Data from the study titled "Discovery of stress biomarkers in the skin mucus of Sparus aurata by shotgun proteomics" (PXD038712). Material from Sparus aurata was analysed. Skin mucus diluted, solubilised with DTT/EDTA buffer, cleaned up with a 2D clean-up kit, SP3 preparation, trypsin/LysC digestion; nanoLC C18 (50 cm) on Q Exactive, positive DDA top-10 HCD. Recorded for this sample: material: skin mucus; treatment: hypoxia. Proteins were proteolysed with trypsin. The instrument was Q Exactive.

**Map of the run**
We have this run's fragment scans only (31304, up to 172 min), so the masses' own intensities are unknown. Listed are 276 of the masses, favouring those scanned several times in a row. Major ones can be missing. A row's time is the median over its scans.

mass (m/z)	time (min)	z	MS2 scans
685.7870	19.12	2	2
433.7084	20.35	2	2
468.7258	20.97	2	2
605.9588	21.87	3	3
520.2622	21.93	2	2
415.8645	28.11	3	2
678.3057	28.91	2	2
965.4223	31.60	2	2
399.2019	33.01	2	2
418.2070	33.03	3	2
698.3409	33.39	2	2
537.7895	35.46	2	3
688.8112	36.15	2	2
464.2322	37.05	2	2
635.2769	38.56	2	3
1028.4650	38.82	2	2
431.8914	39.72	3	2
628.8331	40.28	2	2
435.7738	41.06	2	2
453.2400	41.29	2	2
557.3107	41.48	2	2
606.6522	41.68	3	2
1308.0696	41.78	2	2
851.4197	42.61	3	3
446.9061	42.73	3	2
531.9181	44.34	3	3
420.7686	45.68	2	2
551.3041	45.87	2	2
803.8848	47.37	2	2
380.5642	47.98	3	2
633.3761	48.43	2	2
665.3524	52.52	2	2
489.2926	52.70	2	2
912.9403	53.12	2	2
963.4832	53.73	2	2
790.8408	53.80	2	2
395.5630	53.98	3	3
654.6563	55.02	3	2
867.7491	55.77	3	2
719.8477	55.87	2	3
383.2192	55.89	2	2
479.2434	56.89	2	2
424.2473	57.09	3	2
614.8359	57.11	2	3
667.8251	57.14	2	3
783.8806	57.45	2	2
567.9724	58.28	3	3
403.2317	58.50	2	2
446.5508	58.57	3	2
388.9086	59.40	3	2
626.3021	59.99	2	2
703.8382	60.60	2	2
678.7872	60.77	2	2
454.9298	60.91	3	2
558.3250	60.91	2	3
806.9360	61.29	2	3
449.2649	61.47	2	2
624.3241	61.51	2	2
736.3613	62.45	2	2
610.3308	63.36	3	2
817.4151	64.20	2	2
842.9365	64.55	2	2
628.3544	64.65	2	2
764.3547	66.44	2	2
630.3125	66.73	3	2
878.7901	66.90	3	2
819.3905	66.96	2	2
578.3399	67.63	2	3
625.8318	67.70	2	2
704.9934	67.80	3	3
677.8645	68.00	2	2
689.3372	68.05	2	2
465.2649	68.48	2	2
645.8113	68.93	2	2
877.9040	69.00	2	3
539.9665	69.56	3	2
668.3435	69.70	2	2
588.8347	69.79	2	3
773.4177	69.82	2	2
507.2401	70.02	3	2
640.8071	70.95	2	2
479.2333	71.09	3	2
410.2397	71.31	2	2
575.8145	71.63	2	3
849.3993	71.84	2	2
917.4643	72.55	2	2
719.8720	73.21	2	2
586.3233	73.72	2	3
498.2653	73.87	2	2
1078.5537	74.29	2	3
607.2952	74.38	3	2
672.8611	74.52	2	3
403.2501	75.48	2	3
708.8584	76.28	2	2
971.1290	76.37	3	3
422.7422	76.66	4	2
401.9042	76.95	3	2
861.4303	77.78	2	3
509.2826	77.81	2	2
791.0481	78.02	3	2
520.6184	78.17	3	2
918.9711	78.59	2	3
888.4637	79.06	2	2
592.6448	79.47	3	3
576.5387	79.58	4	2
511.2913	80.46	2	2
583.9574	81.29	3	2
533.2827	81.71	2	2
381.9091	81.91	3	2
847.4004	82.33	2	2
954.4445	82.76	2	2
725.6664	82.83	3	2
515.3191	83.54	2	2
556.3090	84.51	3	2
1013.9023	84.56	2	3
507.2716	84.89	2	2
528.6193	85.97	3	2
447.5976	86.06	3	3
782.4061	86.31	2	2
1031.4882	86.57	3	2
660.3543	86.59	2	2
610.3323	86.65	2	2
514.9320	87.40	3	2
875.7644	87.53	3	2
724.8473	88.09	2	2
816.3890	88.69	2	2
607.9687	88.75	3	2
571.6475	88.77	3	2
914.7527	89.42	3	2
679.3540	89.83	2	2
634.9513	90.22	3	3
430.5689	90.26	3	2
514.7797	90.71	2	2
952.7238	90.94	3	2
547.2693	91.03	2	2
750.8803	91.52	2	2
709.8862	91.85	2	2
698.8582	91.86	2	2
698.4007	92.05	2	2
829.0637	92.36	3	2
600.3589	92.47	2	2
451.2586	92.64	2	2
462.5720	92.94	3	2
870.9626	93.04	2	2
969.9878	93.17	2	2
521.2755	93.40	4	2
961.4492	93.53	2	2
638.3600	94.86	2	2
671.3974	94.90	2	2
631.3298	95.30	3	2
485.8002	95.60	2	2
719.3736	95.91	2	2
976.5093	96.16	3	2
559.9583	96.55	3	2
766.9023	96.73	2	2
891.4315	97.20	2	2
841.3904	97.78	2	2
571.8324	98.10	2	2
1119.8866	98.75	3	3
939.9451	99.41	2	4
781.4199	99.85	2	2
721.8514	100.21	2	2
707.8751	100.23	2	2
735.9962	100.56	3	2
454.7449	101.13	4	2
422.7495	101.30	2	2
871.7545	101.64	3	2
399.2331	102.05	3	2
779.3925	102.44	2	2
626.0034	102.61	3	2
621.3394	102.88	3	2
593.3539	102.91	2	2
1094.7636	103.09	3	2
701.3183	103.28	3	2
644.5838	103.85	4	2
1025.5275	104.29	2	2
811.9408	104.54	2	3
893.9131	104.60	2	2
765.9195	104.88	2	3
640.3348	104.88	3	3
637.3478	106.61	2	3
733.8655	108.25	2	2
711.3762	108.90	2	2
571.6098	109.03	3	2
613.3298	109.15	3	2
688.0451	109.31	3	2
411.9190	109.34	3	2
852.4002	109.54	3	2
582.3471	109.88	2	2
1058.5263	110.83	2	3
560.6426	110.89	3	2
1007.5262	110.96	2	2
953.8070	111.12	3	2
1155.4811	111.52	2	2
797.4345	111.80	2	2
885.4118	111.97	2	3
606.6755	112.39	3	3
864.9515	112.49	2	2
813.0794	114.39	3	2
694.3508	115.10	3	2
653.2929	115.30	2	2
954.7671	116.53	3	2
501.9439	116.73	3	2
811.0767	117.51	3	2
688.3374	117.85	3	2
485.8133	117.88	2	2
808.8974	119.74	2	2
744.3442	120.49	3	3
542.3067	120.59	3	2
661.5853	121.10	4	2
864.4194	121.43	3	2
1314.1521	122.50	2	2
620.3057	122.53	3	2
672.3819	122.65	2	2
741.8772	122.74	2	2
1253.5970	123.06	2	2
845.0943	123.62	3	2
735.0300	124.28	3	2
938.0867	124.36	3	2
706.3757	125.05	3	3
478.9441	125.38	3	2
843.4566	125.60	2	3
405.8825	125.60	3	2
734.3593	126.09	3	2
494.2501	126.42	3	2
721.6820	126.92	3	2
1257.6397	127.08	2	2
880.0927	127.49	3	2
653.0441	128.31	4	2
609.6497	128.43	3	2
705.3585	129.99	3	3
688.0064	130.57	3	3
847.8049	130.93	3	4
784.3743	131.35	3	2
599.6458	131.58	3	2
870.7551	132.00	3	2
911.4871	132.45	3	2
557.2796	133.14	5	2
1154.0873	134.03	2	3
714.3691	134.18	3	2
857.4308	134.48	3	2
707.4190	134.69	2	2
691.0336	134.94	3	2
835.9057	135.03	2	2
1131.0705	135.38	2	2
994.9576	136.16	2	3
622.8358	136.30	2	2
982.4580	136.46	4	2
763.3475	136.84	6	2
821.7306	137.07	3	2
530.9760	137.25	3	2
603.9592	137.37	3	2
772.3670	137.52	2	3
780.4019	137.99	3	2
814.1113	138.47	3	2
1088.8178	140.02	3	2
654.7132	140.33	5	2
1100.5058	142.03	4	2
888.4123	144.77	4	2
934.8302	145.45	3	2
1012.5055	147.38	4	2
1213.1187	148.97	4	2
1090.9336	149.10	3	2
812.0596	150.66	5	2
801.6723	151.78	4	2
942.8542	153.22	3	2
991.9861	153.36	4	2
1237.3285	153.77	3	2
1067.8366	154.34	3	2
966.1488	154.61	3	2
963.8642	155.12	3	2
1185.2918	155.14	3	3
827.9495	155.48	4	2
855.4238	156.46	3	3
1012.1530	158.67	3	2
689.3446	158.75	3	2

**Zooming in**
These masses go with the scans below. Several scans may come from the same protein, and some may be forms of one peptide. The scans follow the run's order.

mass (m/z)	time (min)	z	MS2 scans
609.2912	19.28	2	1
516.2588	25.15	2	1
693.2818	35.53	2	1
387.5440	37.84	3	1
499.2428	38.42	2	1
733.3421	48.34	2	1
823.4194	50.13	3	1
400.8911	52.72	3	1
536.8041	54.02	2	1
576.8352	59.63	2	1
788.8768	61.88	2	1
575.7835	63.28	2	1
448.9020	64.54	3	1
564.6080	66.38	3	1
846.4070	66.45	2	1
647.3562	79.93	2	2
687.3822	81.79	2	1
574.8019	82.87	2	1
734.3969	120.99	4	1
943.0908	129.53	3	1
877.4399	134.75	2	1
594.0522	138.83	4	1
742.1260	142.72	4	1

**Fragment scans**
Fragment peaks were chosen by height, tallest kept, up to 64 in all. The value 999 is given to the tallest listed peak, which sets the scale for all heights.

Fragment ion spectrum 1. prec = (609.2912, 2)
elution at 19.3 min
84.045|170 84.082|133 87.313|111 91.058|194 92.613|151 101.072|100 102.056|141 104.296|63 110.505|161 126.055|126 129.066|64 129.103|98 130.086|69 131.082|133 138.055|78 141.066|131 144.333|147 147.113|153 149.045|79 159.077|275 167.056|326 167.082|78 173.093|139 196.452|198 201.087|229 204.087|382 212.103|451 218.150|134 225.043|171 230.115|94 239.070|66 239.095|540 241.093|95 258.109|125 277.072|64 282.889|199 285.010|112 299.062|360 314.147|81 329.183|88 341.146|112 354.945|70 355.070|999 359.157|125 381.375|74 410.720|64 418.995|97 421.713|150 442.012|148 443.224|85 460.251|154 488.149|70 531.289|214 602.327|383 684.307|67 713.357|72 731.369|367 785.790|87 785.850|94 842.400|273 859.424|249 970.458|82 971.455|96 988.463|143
Ion assignments:
84.045 → Imm-E-H2O
84.082 → Imm-K-NH3
101.072 → Imm-Q
102.056 → Imm-E
129.103 → y(1)-H2O
130.086 → y(1)-NH3
131.082 → a(2)
141.066 → b(2)-H2O
147.113 → y(1)
159.077 → b(2)
212.103 → b(3)-H2O
218.150 → y(2)
230.115 → b(3)
314.147 → internal-ANQ
329.183 → y(3)-NH3
341.146 → b(4)-H2O
359.157 → b(4)
443.224 → y(4)-NH3
460.251 → y(4)
531.289 → y(5)
602.327 → y(6)
713.357 → y(7)-H2O
731.369 → y(7)
842.400 → y(8)-NH3
859.424 → y(8)
970.458 → y(9)-H2O
971.455 → y(9)-H2O iso1
988.463 → y(9)
Best hit: ASAEQEAANQAK (prob. 0.99)
Source protein: Plectin b (LOC115567390, A0A671WSJ2)

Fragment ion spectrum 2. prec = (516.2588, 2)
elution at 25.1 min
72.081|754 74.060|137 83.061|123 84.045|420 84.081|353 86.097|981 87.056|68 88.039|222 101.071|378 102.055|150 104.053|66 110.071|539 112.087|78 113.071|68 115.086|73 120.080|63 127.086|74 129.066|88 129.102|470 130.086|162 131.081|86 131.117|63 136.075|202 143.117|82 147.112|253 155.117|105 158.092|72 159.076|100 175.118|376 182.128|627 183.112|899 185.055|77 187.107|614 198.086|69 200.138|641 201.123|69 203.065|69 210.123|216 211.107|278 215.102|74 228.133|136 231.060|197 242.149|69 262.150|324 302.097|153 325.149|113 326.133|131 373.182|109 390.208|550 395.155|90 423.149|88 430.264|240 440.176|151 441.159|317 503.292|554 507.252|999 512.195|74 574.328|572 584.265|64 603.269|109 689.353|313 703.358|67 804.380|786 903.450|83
Ion assignments:
72.081 → Imm-V
84.045 → Imm-Q-NH3
86.097 → Imm-L/I
88.039 → Imm-D
101.071 → a(1)
112.087 → Imm-R-NH3
158.092 → y(1)-NH3
175.118 → y(1)
187.107 → internal-VD-CO
200.138 → a(2)
203.065 → internal-DD-CO
210.123 → b(2)-H2O
211.107 → b(2)-NH3
215.102 → internal-VD
228.133 → b(2)
231.060 → internal-DD
242.149 → internal-LQ
262.150 → y(2)
302.097 → internal-DDA
325.149 → b(3)-H2O
326.133 → b(3)-NH3
373.182 → y(3)-NH3
390.208 → y(3)
440.176 → b(4)-H2O
441.159 → b(4)-NH3
503.292 → y(4)
507.252 → parent-H2O^2
512.195 → b(5)-NH3
574.328 → y(5)
689.353 → y(6)
804.380 → y(7)
903.450 → y(8)
Best hit: QVDDALQSR (prob. 0.99)
Source protein: Plectin b (LOC115567390, A0A671WSJ2)

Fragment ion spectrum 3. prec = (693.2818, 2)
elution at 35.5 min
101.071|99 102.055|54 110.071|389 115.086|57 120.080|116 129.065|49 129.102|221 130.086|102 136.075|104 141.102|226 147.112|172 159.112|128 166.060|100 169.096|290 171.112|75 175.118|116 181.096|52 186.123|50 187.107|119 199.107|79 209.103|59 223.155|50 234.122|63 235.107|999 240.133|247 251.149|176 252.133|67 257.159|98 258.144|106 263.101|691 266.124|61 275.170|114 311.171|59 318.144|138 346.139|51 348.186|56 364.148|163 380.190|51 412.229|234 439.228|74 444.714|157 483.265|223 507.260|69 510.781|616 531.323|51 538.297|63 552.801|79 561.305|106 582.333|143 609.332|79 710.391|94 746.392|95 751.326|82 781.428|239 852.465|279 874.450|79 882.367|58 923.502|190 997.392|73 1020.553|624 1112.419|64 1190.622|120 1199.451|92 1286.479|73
Ion assignments:
102.055 → Imm-E
129.102 → y(1)-H2O
130.086 → y(1)-NH3
147.112 → y(1)
159.112 → a(2)
169.096 → b(2)-H2O
187.107 → b(2)
507.260 → y(4)
751.326 → y(6)
882.367 → y(7)
997.392 → y(8)
1112.419 → y(9)
1199.451 → y(10)
1286.479 → y(11)
Best hit: VSSDDMDEC[Carbamidomethyl]SLK (prob. 0.90)
Source protein: MALT paracaspase 1 (malt1, A0A671UHD1)

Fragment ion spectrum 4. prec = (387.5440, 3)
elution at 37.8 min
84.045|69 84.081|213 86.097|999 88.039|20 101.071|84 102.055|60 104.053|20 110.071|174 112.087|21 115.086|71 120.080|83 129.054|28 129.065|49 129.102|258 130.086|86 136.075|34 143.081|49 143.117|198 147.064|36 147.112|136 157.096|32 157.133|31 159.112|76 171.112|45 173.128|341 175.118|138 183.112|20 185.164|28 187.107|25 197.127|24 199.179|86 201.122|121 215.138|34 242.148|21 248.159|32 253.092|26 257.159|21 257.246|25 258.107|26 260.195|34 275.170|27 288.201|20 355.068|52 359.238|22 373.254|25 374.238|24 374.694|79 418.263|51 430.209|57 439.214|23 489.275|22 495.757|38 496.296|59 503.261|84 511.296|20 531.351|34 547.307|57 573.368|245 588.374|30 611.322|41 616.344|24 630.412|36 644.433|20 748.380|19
Ion assignments:
84.045 → Imm-E-H2O
86.097 → Imm-L/I
88.039 → Imm-D
102.055 → Imm-E
110.071 → Imm-H
112.087 → Imm-R-NH3
143.117 → a(2)
171.112 → b(2)
175.118 → y(1)
288.201 → y(2)
359.238 → y(3)
374.694 → y(6)^2
430.209 → y(7)-H2O^2
439.214 → y(7)^2
495.757 → y(8)^2
496.296 → y(4)
611.322 → y(5)
748.380 → y(6)
Best hit: GLIEHDHAIR (prob. 0.99)
Source protein: Plectin b (LOC115567390, A0A671WSJ2)

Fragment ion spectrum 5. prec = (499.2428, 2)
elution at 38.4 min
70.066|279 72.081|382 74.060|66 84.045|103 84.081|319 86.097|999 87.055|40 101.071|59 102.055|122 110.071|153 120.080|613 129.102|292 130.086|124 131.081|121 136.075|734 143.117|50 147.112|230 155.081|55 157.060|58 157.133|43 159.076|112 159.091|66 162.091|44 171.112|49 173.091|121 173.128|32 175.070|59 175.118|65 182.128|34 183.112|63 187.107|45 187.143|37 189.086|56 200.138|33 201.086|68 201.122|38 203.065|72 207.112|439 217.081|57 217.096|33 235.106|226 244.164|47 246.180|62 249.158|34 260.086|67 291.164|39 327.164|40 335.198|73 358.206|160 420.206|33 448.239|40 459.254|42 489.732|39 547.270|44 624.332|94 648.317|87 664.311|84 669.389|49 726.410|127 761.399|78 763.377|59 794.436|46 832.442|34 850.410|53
Ion assignments:
72.081 → Imm-V
74.060 → Imm-T
84.045 → Imm-E-H2O
84.081 → Imm-K-NH3
102.055 → Imm-E
120.080 → Imm-F
129.102 → y(1)-H2O
130.086 → y(1)-NH3
147.112 → y(1)
207.112 → a(2)
217.096 → b(2)-H2O
235.106 → b(2)
448.239 → y(4)
664.311 → y(6)
763.377 → y(7)
850.410 → y(8)
Best hit: FSVTDATEK (prob. 0.90)
Source protein: Plectin b (LOC115567390, A0A671WSJ2)

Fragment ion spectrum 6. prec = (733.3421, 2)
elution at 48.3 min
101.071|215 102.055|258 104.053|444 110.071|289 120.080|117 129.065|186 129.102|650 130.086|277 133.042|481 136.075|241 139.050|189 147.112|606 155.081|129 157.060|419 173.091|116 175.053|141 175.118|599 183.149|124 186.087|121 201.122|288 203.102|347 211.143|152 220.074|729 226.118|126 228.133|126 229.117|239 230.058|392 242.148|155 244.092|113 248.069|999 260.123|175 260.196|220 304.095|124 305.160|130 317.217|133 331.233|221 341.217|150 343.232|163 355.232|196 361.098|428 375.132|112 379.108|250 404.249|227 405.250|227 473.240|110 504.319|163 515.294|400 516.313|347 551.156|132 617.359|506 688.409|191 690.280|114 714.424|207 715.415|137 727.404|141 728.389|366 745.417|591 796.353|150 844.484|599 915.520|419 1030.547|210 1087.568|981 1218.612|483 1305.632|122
Ion assignments:
101.071 → Imm-Q
104.053 → Imm-M
129.102 → y(1)-H2O
130.086 → y(1)-NH3
133.042 → a(1)
147.112 → y(1)
186.087 → internal-GQ
220.074 → a(2)
228.133 → internal-VQ
230.058 → b(2)-H2O
244.092 → internal-GDA
248.069 → b(2)
260.196 → y(2)
304.095 → internal-MGD
331.233 → y(3)
361.098 → b(3)-H2O
375.132 → internal-MGDA
379.108 → b(3)
516.313 → y(5)
551.156 → b(5)
617.359 → y(6)
727.404 → y(7)-H2O
728.389 → y(7)-NH3
745.417 → y(7)
844.484 → y(8)
915.520 → y(9)
1030.547 → y(10)
1087.568 → y(11)
1218.612 → y(12)
1305.632 → y(13)
Best hit: C[Carbamidomethyl]SMGDAVQTGQALK (prob. 0.99)
Source protein: Mannose-6-phosphate isomerase (MPI, A0A671X7M3)

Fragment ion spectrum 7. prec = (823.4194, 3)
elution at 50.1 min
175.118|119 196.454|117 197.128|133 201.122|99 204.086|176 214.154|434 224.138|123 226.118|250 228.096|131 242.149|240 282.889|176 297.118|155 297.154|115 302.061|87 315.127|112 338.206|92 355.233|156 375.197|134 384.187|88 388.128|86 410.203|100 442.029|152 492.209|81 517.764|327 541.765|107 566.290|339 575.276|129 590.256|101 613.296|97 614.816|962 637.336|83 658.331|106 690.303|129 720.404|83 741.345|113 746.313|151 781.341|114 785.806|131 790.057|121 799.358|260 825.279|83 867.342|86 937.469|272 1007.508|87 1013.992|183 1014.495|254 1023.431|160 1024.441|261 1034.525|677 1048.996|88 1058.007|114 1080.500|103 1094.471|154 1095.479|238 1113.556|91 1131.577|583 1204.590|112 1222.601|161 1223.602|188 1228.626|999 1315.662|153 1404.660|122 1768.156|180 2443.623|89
Ion assignments:
197.128 → internal-PV
201.122 → internal-IS
214.154 → a(2)
224.138 → b(2)-H2O
226.118 → internal-PQ
242.149 → b(2)
297.118 → internal-GEQ-H2O
297.154 → internal-PQA
315.127 → internal-GEQ
338.206 → b(3)-NH3
355.233 → b(3)
384.187 → internal-SPQA
410.203 → internal-QSPP
517.764 → y(9)^2
566.290 → y(10)^2
613.296 → y(5)
614.816 → y(11)^2
658.331 → y(12)^2
720.404 → b(7)-H2O
741.345 → y(6)
937.469 → y(8)
1007.508 → b(10)-H2O
1013.992 → y(19)^2
1014.495 → y(19)^2 iso1
1034.525 → y(9)
1048.996 → y(20)-NH3^2
1113.556 → y(10)-H2O
1131.577 → y(10)
1222.601 → b(12)-H2O
1223.602 → b(12)-H2O iso1
1228.626 → y(11)
1315.662 → y(12)
Best hit: QLISPQATGEQSPPPPVQHEAEK (prob. 0.90)
Source protein: Plectin b (LOC115567390, A0A671WSJ2)

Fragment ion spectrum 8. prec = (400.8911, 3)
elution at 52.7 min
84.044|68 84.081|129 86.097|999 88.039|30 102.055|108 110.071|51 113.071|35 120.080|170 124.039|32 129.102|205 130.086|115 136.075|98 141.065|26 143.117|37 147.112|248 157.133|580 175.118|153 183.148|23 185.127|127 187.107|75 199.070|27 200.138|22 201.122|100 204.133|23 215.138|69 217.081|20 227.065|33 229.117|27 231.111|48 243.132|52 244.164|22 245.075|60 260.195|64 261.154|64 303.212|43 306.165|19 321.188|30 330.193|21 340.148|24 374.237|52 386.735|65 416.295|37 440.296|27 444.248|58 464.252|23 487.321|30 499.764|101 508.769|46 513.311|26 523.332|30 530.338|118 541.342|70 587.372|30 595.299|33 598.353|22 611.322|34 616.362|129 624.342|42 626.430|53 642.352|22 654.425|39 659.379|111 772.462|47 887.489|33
Ion assignments:
84.044 → Imm-E-H2O
84.081 → Imm-K-NH3
86.097 → Imm-L/I
88.039 → Imm-D
102.055 → Imm-E
157.133 → a(2)
175.118 → y(1)
185.127 → b(2)
200.138 → y(3)-NH3^2
201.122 → internal-DL-CO
215.138 → internal-LE-CO
217.081 → internal-ED-CO
227.065 → internal-ED-H2O
229.117 → internal-DL
243.132 → internal-LE
245.075 → internal-ED
303.212 → y(2)
321.188 → y(5)-H2O^2
330.193 → y(5)^2
386.735 → y(6)^2
416.295 → y(3)
444.248 → y(7)^2
499.764 → y(8)-H2O^2
508.769 → y(8)^2
513.311 → y(4)-NH3
530.338 → y(4)
642.352 → y(5)-NH3
659.379 → y(5)
772.462 → y(6)
887.489 → y(7)
Best hit: ALEDLENLKR (prob. 0.99)
Source protein: Plectin b (LOC115567390, A0A671WSJ2)
Probably co-isolated: AIEILGGK [z=2] - y(1) 147.112, y(2) 204.133, y(3) 261.154, y(4) 374.237, y(5) 487.321, y(6) 616.362

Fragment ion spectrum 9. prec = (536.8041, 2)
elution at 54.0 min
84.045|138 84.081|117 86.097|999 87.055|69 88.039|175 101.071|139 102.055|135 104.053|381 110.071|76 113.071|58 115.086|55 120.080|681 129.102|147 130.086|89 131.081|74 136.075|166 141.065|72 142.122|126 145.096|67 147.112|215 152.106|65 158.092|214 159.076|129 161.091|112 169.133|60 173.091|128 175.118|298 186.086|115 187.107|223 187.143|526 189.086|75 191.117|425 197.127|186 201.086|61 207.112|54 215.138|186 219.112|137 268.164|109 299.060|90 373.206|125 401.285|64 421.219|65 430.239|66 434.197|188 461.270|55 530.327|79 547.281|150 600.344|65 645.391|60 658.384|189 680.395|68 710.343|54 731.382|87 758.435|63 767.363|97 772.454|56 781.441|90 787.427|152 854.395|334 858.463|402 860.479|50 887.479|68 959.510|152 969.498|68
Ion assignments:
84.045 → Imm-E-H2O
86.097 → Imm-L/I
101.071 → Imm-Q
102.055 → Imm-E
158.092 → y(1)-NH3
175.118 → y(1)
187.143 → a(2)
197.127 → b(2)-H2O
215.138 → b(2)
268.164 → b(3)-H2O
401.285 → y(3)
421.219 → y(7)-NH3^2
530.327 → y(4)
658.384 → y(5)
787.427 → y(6)
858.463 → y(7)
959.510 → y(8)
Best hit: LTAEQELIR (prob. 0.99)
Source protein: Plectin b (LOC115567390, A0A671WSJ2)

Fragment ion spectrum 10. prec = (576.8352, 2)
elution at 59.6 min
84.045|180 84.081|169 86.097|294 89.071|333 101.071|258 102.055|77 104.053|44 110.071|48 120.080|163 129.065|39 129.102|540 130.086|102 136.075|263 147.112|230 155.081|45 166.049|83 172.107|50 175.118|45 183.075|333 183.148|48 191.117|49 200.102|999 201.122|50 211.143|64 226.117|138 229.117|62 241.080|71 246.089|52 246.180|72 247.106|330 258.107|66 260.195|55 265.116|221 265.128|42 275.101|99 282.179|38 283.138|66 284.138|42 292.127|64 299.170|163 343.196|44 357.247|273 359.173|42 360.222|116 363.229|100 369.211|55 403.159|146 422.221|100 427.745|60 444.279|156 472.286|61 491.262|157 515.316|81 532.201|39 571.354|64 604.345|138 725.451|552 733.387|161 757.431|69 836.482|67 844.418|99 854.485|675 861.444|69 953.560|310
Ion assignments:
84.045 → Imm-E-H2O
84.081 → Imm-K-NH3
86.097 → Imm-L/I
101.071 → Imm-Q
102.055 → Imm-E
129.102 → y(1)-H2O
130.086 → y(1)-NH3
147.112 → y(1)
172.107 → a(2)
183.075 → b(2)-NH3
183.148 → internal-PL-CO
200.102 → b(2)
201.122 → internal-VE-CO
211.143 → internal-PL
229.117 → internal-VE
260.195 → y(2)
282.179 → internal-PLA
299.170 → b(3)
357.247 → y(3)
363.229 → y(7)^2
369.211 → internal-PLAS
444.279 → y(4)
515.316 → y(5)
725.451 → y(7)
836.482 → y(8)-H2O
854.485 → y(8)
953.560 → y(9)
Best hit: AQVEPLASPLK (prob. 0.99)
Source protein: Plectin b (LOC115567390, A0A671WSJ2)
Probably co-isolated: EYQELMNVK [z=2] - y(2) 246.180, y(3) 360.222, y(4) 491.262, y(5) 604.345, y(6) 733.387, y(7) 861.444

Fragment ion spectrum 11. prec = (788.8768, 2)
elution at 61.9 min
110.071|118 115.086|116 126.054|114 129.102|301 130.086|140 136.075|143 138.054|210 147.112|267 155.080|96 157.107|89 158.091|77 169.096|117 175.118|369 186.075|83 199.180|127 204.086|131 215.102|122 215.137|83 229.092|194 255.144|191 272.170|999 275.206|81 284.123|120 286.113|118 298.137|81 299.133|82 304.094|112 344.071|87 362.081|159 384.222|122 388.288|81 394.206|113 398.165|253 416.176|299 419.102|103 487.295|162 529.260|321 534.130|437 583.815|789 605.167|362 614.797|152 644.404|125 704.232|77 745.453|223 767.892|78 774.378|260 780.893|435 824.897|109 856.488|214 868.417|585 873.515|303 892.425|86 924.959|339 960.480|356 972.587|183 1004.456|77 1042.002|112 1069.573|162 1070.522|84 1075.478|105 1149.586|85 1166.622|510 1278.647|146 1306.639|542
Ion assignments:
129.102 → y(1)-H2O
130.086 → y(1)-NH3
147.112 → y(1)
275.206 → y(2)
304.094 → internal-MGD
344.071 → b(3)-H2O
362.081 → b(3)
388.288 → y(3)
419.102 → b(4)
534.130 → b(5)
605.167 → b(6)
644.404 → y(6)
704.232 → b(7)
745.453 → y(7)
856.488 → y(8)-NH3
873.515 → y(8)
972.587 → y(9)
Best hit: C[Pyro-carbamidomethyl]SMGDAVQTGQALKK (prob. 0.65)
Source protein: Mannose-6-phosphate isomerase (MPI, A0A671X7M3), if the peptide is right

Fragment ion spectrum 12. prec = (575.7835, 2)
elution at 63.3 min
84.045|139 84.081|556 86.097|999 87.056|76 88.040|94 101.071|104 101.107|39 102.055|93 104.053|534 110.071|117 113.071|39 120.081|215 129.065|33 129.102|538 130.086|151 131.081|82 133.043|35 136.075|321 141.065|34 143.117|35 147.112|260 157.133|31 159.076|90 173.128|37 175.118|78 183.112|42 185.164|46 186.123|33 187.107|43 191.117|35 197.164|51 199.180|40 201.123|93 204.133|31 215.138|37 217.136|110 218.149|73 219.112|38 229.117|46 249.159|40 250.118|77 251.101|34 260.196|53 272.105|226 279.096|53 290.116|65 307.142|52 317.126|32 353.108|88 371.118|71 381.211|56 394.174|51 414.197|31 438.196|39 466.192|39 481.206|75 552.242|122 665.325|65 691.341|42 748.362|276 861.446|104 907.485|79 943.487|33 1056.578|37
Ion assignments:
84.045 → Imm-Q-NH3
84.081 → Imm-K-NH3
86.097 → Imm-L/I
88.040 → Imm-D
101.071 → Imm-Q
101.107 → Imm-K
104.053 → Imm-M
129.102 → y(1)-H2O
130.086 → y(1)-NH3
131.081 → a(2)
141.065 → b(2)-H2O
147.112 → y(1)
159.076 → b(2)
260.196 → y(2)
272.105 → b(3)-H2O
290.116 → b(3)
317.126 → internal-GMQ
691.341 → y(6)
748.362 → y(7)
861.446 → y(8)
Best hit: GTMIGDGMQIK (prob. 0.99)
Source protein: TIP41-like protein (TIPRL, A0A671TTM7)

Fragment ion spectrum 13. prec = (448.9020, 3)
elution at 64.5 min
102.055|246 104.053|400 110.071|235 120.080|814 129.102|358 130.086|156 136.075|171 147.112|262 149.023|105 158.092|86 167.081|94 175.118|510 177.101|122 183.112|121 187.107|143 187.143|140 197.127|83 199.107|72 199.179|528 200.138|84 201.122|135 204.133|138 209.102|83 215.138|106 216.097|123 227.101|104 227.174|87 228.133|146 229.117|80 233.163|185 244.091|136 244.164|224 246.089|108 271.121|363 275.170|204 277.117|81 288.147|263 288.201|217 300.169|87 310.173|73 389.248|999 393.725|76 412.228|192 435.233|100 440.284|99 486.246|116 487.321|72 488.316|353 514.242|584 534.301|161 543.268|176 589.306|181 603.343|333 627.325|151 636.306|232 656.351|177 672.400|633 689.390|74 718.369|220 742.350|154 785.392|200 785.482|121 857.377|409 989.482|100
Ion assignments:
102.055 → Imm-E
104.053 → Imm-M
158.092 → y(1)-NH3
175.118 → y(1)
271.121 → b(2)-NH3
288.147 → b(2)
288.201 → y(2)
389.248 → y(3)
486.246 → a(4)
488.316 → y(4)
514.242 → b(4)
603.343 → y(5)
627.325 → b(5)
718.369 → y(6)
742.350 → b(6)
857.377 → b(7)
Best hit: MRPELDDVTLR (prob. 0.99)
Source protein: Plectin b (LOC115567390, A0A671WSJ2)
Probably co-isolated: INEGFELMHAGK [z=3] - y(1) 147.112, y(2) 204.133, b(2) 228.133, y(3) 275.170, y(4) 412.228, y(5) 543.268, y(6) 656.351, y(7) 785.392, y(9) 989.482

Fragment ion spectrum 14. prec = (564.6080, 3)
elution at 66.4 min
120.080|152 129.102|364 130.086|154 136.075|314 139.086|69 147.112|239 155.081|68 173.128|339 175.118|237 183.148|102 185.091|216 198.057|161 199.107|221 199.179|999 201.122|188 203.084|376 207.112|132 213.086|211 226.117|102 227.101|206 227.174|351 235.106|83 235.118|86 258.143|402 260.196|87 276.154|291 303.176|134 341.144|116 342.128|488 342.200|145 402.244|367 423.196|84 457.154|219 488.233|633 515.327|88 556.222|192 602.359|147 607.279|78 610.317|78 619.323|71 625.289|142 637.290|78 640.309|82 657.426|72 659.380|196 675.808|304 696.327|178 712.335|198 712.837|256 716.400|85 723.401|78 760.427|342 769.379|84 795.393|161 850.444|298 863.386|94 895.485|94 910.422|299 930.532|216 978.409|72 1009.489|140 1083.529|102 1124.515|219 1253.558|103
Ion assignments:
129.102 → y(1)-H2O
130.086 → y(1)-NH3
147.112 → y(1)
199.179 → a(2)
227.174 → b(2)
258.143 → y(2)-H2O
276.154 → y(2)
342.128 → internal-DPE
342.200 → b(3)
423.196 → internal-DVAH
457.154 → internal-DPED
488.233 → y(4)
556.222 → internal-PEDVD
607.279 → y(5)-H2O
625.289 → y(5)
675.808 → y(12)^2
696.327 → y(6)
795.393 → y(7)
910.422 → y(8)
1009.489 → y(9)
1124.515 → y(10)
1253.558 → y(11)
Best hit: LLDPEDVDVAHPDEK (prob. 0.99)
Source protein: Plectin b (LOC115567390, A0A671WSJ2)
Probably co-isolated: GPDRPTPQPHPQDLNSLVQR [z=4] - b(2) 155.081, y(1) 175.118, y(2) 303.176, y(3) 402.244, y(4) 515.327, y(5) 602.359, y(6) 716.400, b(10) 1083.529

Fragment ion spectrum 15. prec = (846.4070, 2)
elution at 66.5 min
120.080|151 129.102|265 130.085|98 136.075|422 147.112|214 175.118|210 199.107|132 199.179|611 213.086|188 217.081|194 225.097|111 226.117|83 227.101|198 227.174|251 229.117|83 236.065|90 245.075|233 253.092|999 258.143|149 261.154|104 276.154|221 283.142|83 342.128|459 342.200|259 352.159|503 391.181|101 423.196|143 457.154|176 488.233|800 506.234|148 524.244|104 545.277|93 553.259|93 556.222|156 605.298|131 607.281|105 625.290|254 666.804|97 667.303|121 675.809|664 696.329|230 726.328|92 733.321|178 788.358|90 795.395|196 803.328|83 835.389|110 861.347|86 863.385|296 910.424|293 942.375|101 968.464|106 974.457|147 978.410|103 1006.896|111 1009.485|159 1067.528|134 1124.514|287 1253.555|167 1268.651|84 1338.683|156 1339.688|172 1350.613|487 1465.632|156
The same neutral mass as scan 14, at another charge and at about the same time. The peaks in common include scan 14's y(5), y(6), y(7), y(8), y(9), y(10), y(11) and y(12)^2.
Ion assignments:
129.102 → y(1)-H2O
130.085 → y(1)-NH3
147.112 → y(1)
199.107 → internal-PE-CO
199.179 → a(2)
213.086 → internal-DP
217.081 → internal-ED-CO
227.101 → internal-PE
227.174 → b(2)
229.117 → internal-LD
245.075 → internal-ED
258.143 → y(2)-H2O
276.154 → y(2)
342.128 → internal-DPE
342.200 → b(3)
391.181 → y(3)
457.154 → internal-DPED
488.233 → y(4)
556.222 → internal-PEDVD
607.281 → y(5)-H2O
625.290 → y(5)
666.804 → y(12)-H2O^2
675.809 → y(12)^2
696.329 → y(6)
733.321 → y(13)^2
795.395 → y(7)
910.424 → y(8)
1009.485 → y(9)
1067.528 → b(10)
1124.514 → y(10)
1253.555 → y(11)
1350.613 → y(12)
1465.632 → y(13)
Best hit: LLDPEDVDVAHPDEK (prob. 0.99)
Source protein: Plectin b (LOC115567390, A0A671WSJ2)
Probably co-isolated: DHVATVVSTLNYENK [z=2] - b(2) 253.092, y(2) 261.154, b(3) 352.159, b(4) 423.196, b(5) 524.244, y(4) 553.259, y(5) 667.303, y(8) 968.464, y(12) 1338.683

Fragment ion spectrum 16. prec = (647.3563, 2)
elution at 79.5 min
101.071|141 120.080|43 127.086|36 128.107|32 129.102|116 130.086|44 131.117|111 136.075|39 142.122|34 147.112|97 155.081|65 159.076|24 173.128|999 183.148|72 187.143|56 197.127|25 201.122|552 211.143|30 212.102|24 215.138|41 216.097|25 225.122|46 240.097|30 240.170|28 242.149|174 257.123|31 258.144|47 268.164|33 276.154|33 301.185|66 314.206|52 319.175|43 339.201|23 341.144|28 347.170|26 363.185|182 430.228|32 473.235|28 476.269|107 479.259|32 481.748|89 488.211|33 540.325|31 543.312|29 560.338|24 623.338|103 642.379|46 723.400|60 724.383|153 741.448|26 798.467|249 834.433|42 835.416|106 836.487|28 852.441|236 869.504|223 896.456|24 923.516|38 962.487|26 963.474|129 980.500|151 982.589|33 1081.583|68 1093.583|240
Ion assignments:
101.071 → Imm-Q
120.080 → Imm-F
129.102 → y(1)-H2O
130.086 → y(1)-NH3
147.112 → y(1)
173.128 → a(2)
201.122 → b(2)
242.149 → internal-LQ
257.123 → internal-QQ
258.144 → y(2)-H2O
276.154 → y(2)
314.206 → b(3)
363.185 → y(3)
476.269 → y(4)
481.748 → y(8)-H2O^2
623.338 → y(5)
724.383 → y(6)
834.433 → y(7)-H2O
835.416 → y(7)-NH3
852.441 → y(7)
962.487 → y(8)-H2O
963.474 → y(8)-NH3
980.500 → y(8)
1093.583 → y(9)
Best hit: TVLQQTFLSEK (prob. 0.99)
Source protein: Plectin b (LOC115567390, A0A671WSJ2)

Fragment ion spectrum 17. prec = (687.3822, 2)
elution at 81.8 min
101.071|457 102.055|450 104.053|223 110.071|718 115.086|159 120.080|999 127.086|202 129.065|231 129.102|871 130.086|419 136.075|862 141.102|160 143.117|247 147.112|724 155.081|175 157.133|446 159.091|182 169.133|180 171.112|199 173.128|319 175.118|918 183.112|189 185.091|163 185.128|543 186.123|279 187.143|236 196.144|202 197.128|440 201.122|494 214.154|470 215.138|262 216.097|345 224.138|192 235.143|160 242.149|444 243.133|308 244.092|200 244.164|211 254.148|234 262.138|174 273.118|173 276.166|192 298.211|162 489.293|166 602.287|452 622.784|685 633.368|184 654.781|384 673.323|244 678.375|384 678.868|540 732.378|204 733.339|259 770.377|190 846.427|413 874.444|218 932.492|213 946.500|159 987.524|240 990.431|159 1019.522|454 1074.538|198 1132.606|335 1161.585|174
Ion assignments:
101.071 → a(1)
129.102 → y(1)-H2O
130.086 → y(1)-NH3
147.112 → y(1)
159.091 → Imm-W
214.154 → a(2)
224.138 → b(2)-H2O
242.149 → b(2)
489.293 → y(3)
678.375 → parent-H2O^2
678.868 → parent-NH3^2
732.378 → y(5)
932.492 → y(7)
1019.522 → y(8)
1132.606 → y(9)
Best hit: QLLSSLQDRWK (prob. 0.99)
Source protein: Plectin b (LOC115567390, A0A671WSJ2)

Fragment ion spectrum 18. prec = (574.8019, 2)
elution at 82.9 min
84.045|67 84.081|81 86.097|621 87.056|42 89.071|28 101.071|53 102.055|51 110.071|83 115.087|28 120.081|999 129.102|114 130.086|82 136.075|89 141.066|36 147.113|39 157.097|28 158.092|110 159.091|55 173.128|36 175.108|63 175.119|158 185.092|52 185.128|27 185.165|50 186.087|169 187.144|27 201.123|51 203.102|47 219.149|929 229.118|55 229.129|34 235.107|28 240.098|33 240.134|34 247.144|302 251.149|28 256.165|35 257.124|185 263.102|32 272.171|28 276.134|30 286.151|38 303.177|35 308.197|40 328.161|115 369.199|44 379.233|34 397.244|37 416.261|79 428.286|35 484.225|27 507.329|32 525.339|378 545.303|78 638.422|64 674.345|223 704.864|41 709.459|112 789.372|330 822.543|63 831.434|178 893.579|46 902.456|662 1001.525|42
Ion assignments:
84.045 → Imm-E-H2O
86.097 → Imm-L/I
101.071 → Imm-Q
102.055 → Imm-E
120.081 → Imm-F
158.092 → y(1)-NH3
175.119 → y(1)
201.123 → internal-LD-CO
219.149 → a(2)
229.118 → internal-LD
247.144 → b(2)
286.151 → y(2)-NH3
303.177 → y(2)
416.261 → y(3)
545.303 → y(4)
674.345 → y(5)
789.372 → y(6)
902.456 → y(7)
1001.525 → y(8)
Best hit: FVLDEELQR (prob. 0.99)
Source protein: Plectin b (LOC115567390, A0A671WSJ2)
Probably co-isolated: NAAAIALPPIAK [z=2] - y(1) 147.113, b(2) 186.087, b(3) 257.124, b(4) 328.161, y(4) 428.286, y(5) 525.339, y(6) 638.422, y(7) 709.459, y(8) 822.543, y(9) 893.579

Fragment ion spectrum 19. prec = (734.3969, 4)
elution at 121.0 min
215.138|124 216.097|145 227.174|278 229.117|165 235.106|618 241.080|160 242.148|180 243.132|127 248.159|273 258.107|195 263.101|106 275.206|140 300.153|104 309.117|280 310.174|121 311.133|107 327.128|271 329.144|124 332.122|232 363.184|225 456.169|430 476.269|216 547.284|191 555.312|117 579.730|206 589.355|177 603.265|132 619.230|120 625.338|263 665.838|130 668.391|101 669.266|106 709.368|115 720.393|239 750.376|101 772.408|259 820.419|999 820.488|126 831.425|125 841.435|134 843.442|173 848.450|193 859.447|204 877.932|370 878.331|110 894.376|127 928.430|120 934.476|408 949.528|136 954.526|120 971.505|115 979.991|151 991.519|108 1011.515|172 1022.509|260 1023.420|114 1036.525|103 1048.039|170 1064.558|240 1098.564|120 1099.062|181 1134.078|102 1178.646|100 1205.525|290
Ion assignments:
216.097 → internal-TGG
227.174 → b(2)
300.153 → internal-EVA
310.174 → y(2)
311.133 → internal-EAQ-H2O
329.144 → internal-EAQ
547.284 → y(14)^3
555.312 → b(5)
668.391 → b(6)
820.419 → y(14)^2
877.932 → y(15)^2
934.476 → y(16)^2
954.526 → b(10)
1048.039 → y(19)^2
1098.564 → y(20)^2
1099.062 → y(20)^2 iso1
1134.078 → y(21)^2
Best hit: LLEAQIATGGIIDPEESHRVPVEVAYK (prob. 0.90)
Source protein: Plectin b (LOC115567390, A0A671WSJ2)

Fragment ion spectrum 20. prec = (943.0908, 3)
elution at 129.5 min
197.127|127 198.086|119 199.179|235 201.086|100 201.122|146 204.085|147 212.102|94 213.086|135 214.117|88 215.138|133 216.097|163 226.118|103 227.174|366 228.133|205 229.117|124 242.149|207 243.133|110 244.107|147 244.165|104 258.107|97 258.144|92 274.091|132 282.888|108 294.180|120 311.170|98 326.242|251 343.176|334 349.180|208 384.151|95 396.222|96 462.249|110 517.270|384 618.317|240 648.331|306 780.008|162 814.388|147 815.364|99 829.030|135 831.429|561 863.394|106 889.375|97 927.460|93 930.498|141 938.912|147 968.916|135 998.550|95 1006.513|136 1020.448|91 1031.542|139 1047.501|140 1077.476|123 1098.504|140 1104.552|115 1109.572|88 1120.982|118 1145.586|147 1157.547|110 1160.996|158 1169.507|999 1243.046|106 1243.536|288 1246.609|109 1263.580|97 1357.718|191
Ion assignments:
228.133 → internal-LGG
343.176 → b(3)
349.180 → y(3)
829.030 → y(23)^3
863.394 → y(8)
889.375 → y(17)^2
938.912 → y(18)^2
1020.448 → y(19)^2
1077.476 → y(20)^2
1120.982 → y(21)^2
1160.996 → y(22)-NH3^2
1169.507 → y(22)^2
1243.046 → y(23)^2
Best hit: VGWFPSNYVQEELGGADDRGEGDSSR (prob. 0.90)
Source protein: Cytoplasmic protein (NCK2, A0A671XWM3)

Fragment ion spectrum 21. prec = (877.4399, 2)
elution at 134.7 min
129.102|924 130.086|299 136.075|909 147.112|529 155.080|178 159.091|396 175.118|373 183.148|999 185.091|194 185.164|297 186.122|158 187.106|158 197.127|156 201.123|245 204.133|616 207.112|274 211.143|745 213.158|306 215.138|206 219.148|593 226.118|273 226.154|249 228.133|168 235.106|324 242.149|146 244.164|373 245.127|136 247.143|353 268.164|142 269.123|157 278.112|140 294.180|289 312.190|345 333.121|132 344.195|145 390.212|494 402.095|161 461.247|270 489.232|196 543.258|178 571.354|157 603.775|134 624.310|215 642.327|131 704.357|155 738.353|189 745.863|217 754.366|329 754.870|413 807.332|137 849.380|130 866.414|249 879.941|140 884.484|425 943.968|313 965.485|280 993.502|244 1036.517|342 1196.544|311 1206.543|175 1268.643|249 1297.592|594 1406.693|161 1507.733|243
Ion assignments:
129.102 → y(1)-H2O
130.086 → y(1)-NH3
136.075 → Imm-Y
147.112 → y(1)
159.091 → Imm-W
183.148 → internal-PL-CO
186.122 → y(2)-H2O
187.106 → y(2)-NH3
197.127 → internal-LT-H2O
204.133 → y(2)
207.112 → internal-YA-CO
211.143 → internal-PL
215.138 → internal-LT
219.148 → a(2)
228.133 → internal-VQ
235.106 → internal-YA
245.127 → internal-FP
247.143 → b(2)
278.112 → internal-NY
294.180 → internal-PLT-H2O
312.190 → internal-PLT
333.121 → internal-TC[Carbamidomethyl]A
344.195 → b(3)
390.212 → y(3)
461.247 → y(4)
543.258 → internal-PLTC[Carbamidomethyl]A
624.310 → y(5)
642.327 → internal-PLTC[Carbamidomethyl]AV
738.353 → y(6)
754.366 → y(13)^2
754.870 → y(13)^2 iso1
849.380 → y(7)-NH3
866.414 → y(7)
965.485 → y(8)
1036.517 → y(9)
1196.544 → y(10)
1297.592 → y(11)
1507.733 → y(13)
Best hit: VFPLTC[Carbamidomethyl]AVQNYAWGK (prob. 0.99)
Source protein: Mannose-6-phosphate isomerase (MPI, A0A671X7M3)

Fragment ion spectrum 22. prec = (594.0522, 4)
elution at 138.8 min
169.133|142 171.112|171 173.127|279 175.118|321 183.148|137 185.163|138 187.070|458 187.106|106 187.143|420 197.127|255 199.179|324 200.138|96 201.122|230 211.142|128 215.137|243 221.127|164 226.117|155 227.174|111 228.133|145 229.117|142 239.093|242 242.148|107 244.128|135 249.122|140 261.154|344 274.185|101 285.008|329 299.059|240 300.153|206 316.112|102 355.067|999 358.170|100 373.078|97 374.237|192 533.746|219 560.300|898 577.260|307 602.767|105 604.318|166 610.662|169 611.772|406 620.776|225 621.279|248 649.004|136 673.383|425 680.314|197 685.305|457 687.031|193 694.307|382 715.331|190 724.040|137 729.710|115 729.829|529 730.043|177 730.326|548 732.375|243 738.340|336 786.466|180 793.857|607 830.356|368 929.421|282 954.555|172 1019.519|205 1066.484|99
Ion assignments:
244.128 → y(2)-NH3
261.154 → y(2)
300.153 → internal-LGE
358.170 → b(6)^2
374.237 → y(3)
533.746 → b(9)^2
560.300 → y(5)
577.260 → b(10)^2
611.772 → b(11)-H2O^2
620.776 → b(11)^2
621.279 → b(11)^2 iso1
673.383 → y(6)
685.305 → b(12)-H2O^2
694.307 → b(12)^2
715.331 → b(6)
729.829 → b(13)^2
730.326 → b(13)^2 iso1
786.466 → y(7)
793.857 → b(14)^2
830.356 → b(7)
929.421 → b(8)
1066.484 → b(9)
Best hit: TRDVQDDVHSSFAQLLGELNK at M+1 (prob. 0.90)
Source protein: Serpin B6 (LOC115569725, A0A671Z396)

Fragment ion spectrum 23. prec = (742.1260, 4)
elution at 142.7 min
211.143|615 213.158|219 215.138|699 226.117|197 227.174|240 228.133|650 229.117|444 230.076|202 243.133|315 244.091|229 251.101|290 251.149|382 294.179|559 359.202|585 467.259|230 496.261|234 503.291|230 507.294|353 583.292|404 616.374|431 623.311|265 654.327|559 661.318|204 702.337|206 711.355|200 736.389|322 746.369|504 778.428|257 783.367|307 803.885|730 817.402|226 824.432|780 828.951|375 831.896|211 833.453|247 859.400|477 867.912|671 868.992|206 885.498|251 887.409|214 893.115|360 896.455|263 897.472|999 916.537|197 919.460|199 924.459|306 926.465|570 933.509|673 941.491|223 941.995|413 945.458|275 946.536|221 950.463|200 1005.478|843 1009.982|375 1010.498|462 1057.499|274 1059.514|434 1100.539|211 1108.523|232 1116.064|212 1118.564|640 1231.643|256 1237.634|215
Ion assignments:
294.179 → y(2)
359.202 → internal-TTR
654.327 → y(16)^3
661.318 → y(10)^2
702.337 → y(11)-NH3^2
746.369 → y(12)^2
803.885 → y(13)^2
859.400 → y(14)-NH3^2
867.912 → y(14)^2
924.459 → y(15)^2
926.465 → y(23)^3
1005.478 → b(9)
1118.564 → b(10)
1231.643 → b(11)
1237.634 → y(20)^2
Best hit: STTTTRLEDLLQDAVEEREQLNEFK (prob. 0.90)
Source protein: Plectin b (LOC115567390, A0A671WSJ2)

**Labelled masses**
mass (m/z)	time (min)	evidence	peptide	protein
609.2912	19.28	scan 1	ASAEQEAANQAK	Plectin b (A0A671WSJ2)
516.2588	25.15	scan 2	QVDDALQSR	Plectin b (A0A671WSJ2)
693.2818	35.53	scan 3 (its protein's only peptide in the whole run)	VSSDDMDEC[Carbamidomethyl]SLK	malt1 (rests on one peptide)
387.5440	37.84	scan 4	GLIEHDHAIR	Plectin b (A0A671WSJ2)
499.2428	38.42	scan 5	FSVTDATEK	Plectin b (A0A671WSJ2)
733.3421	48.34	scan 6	C[Carbamidomethyl]SMGDAVQTGQALK	MPI
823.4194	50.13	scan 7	QLISPQATGEQSPPPPVQHEAEK	Plectin b (A0A671WSJ2)
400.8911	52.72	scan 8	ALEDLENLKR	Plectin b (A0A671WSJ2)
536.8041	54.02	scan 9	LTAEQELIR	Plectin b (A0A671WSJ2)
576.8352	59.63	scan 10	AQVEPLASPLK	Plectin b (A0A671WSJ2)
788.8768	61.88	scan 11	C[Pyro-carbamidomethyl]SMGDAVQTGQALKK (uncertain)	MPI, if the peptide is right
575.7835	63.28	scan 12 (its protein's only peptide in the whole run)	GTMIGDGMQIK	TIPRL (rests on one peptide)
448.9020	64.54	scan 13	MRPELDDVTLR	Plectin b (A0A671WSJ2)
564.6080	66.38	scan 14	LLDPEDVDVAHPDEK	Plectin b (A0A671WSJ2)
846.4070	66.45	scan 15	LLDPEDVDVAHPDEK	Plectin b (A0A671WSJ2)
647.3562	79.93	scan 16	TVLQQTFLSEK	Plectin b (A0A671WSJ2)
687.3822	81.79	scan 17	QLLSSLQDRWK	Plectin b (A0A671WSJ2)
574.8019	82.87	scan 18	FVLDEELQR	Plectin b (A0A671WSJ2)
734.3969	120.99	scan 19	LLEAQIATGGIIDPEESHRVPVEVAYK	Plectin b (A0A671WSJ2)
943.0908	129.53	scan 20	VGWFPSNYVQEELGGADDRGEGDSSR	NCK2
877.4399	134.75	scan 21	VFPLTC[Carbamidomethyl]AVQNYAWGK	MPI
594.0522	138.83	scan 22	TRDVQDDVHSSFAQLLGELNK at M+1	Serpin B6 (A0A671Z396)
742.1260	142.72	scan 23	STTTTRLEDLLQDAVEEREQLNEFK	Plectin b (A0A671WSJ2)

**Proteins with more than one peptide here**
- Scans 1, 2, 4, 5, 7, 8, 9, 10, 13, 14, 15, 16, 17, 18, 19 and 23: 15 peptides of Plectin b (LOC115567390, A0A671WSJ2). These scans cover residues 16-38, 288-302, 548-558, 789-813, 1233-1243, 1345-1355, 1493-1501, 1588-1597, 1763-1771, 2164-2175, 2248-2256, 2534-2544, 2840-2849, 4079-4105 and 4372-4380 of its 4581 residues.
- Scans 6 and 21: 2 peptides of Mannose-6-phosphate isomerase (MPI, A0A671X7M3). These scans cover residues 6-20 and 181-194 of its 422 residues. Scan 11 may belong here too.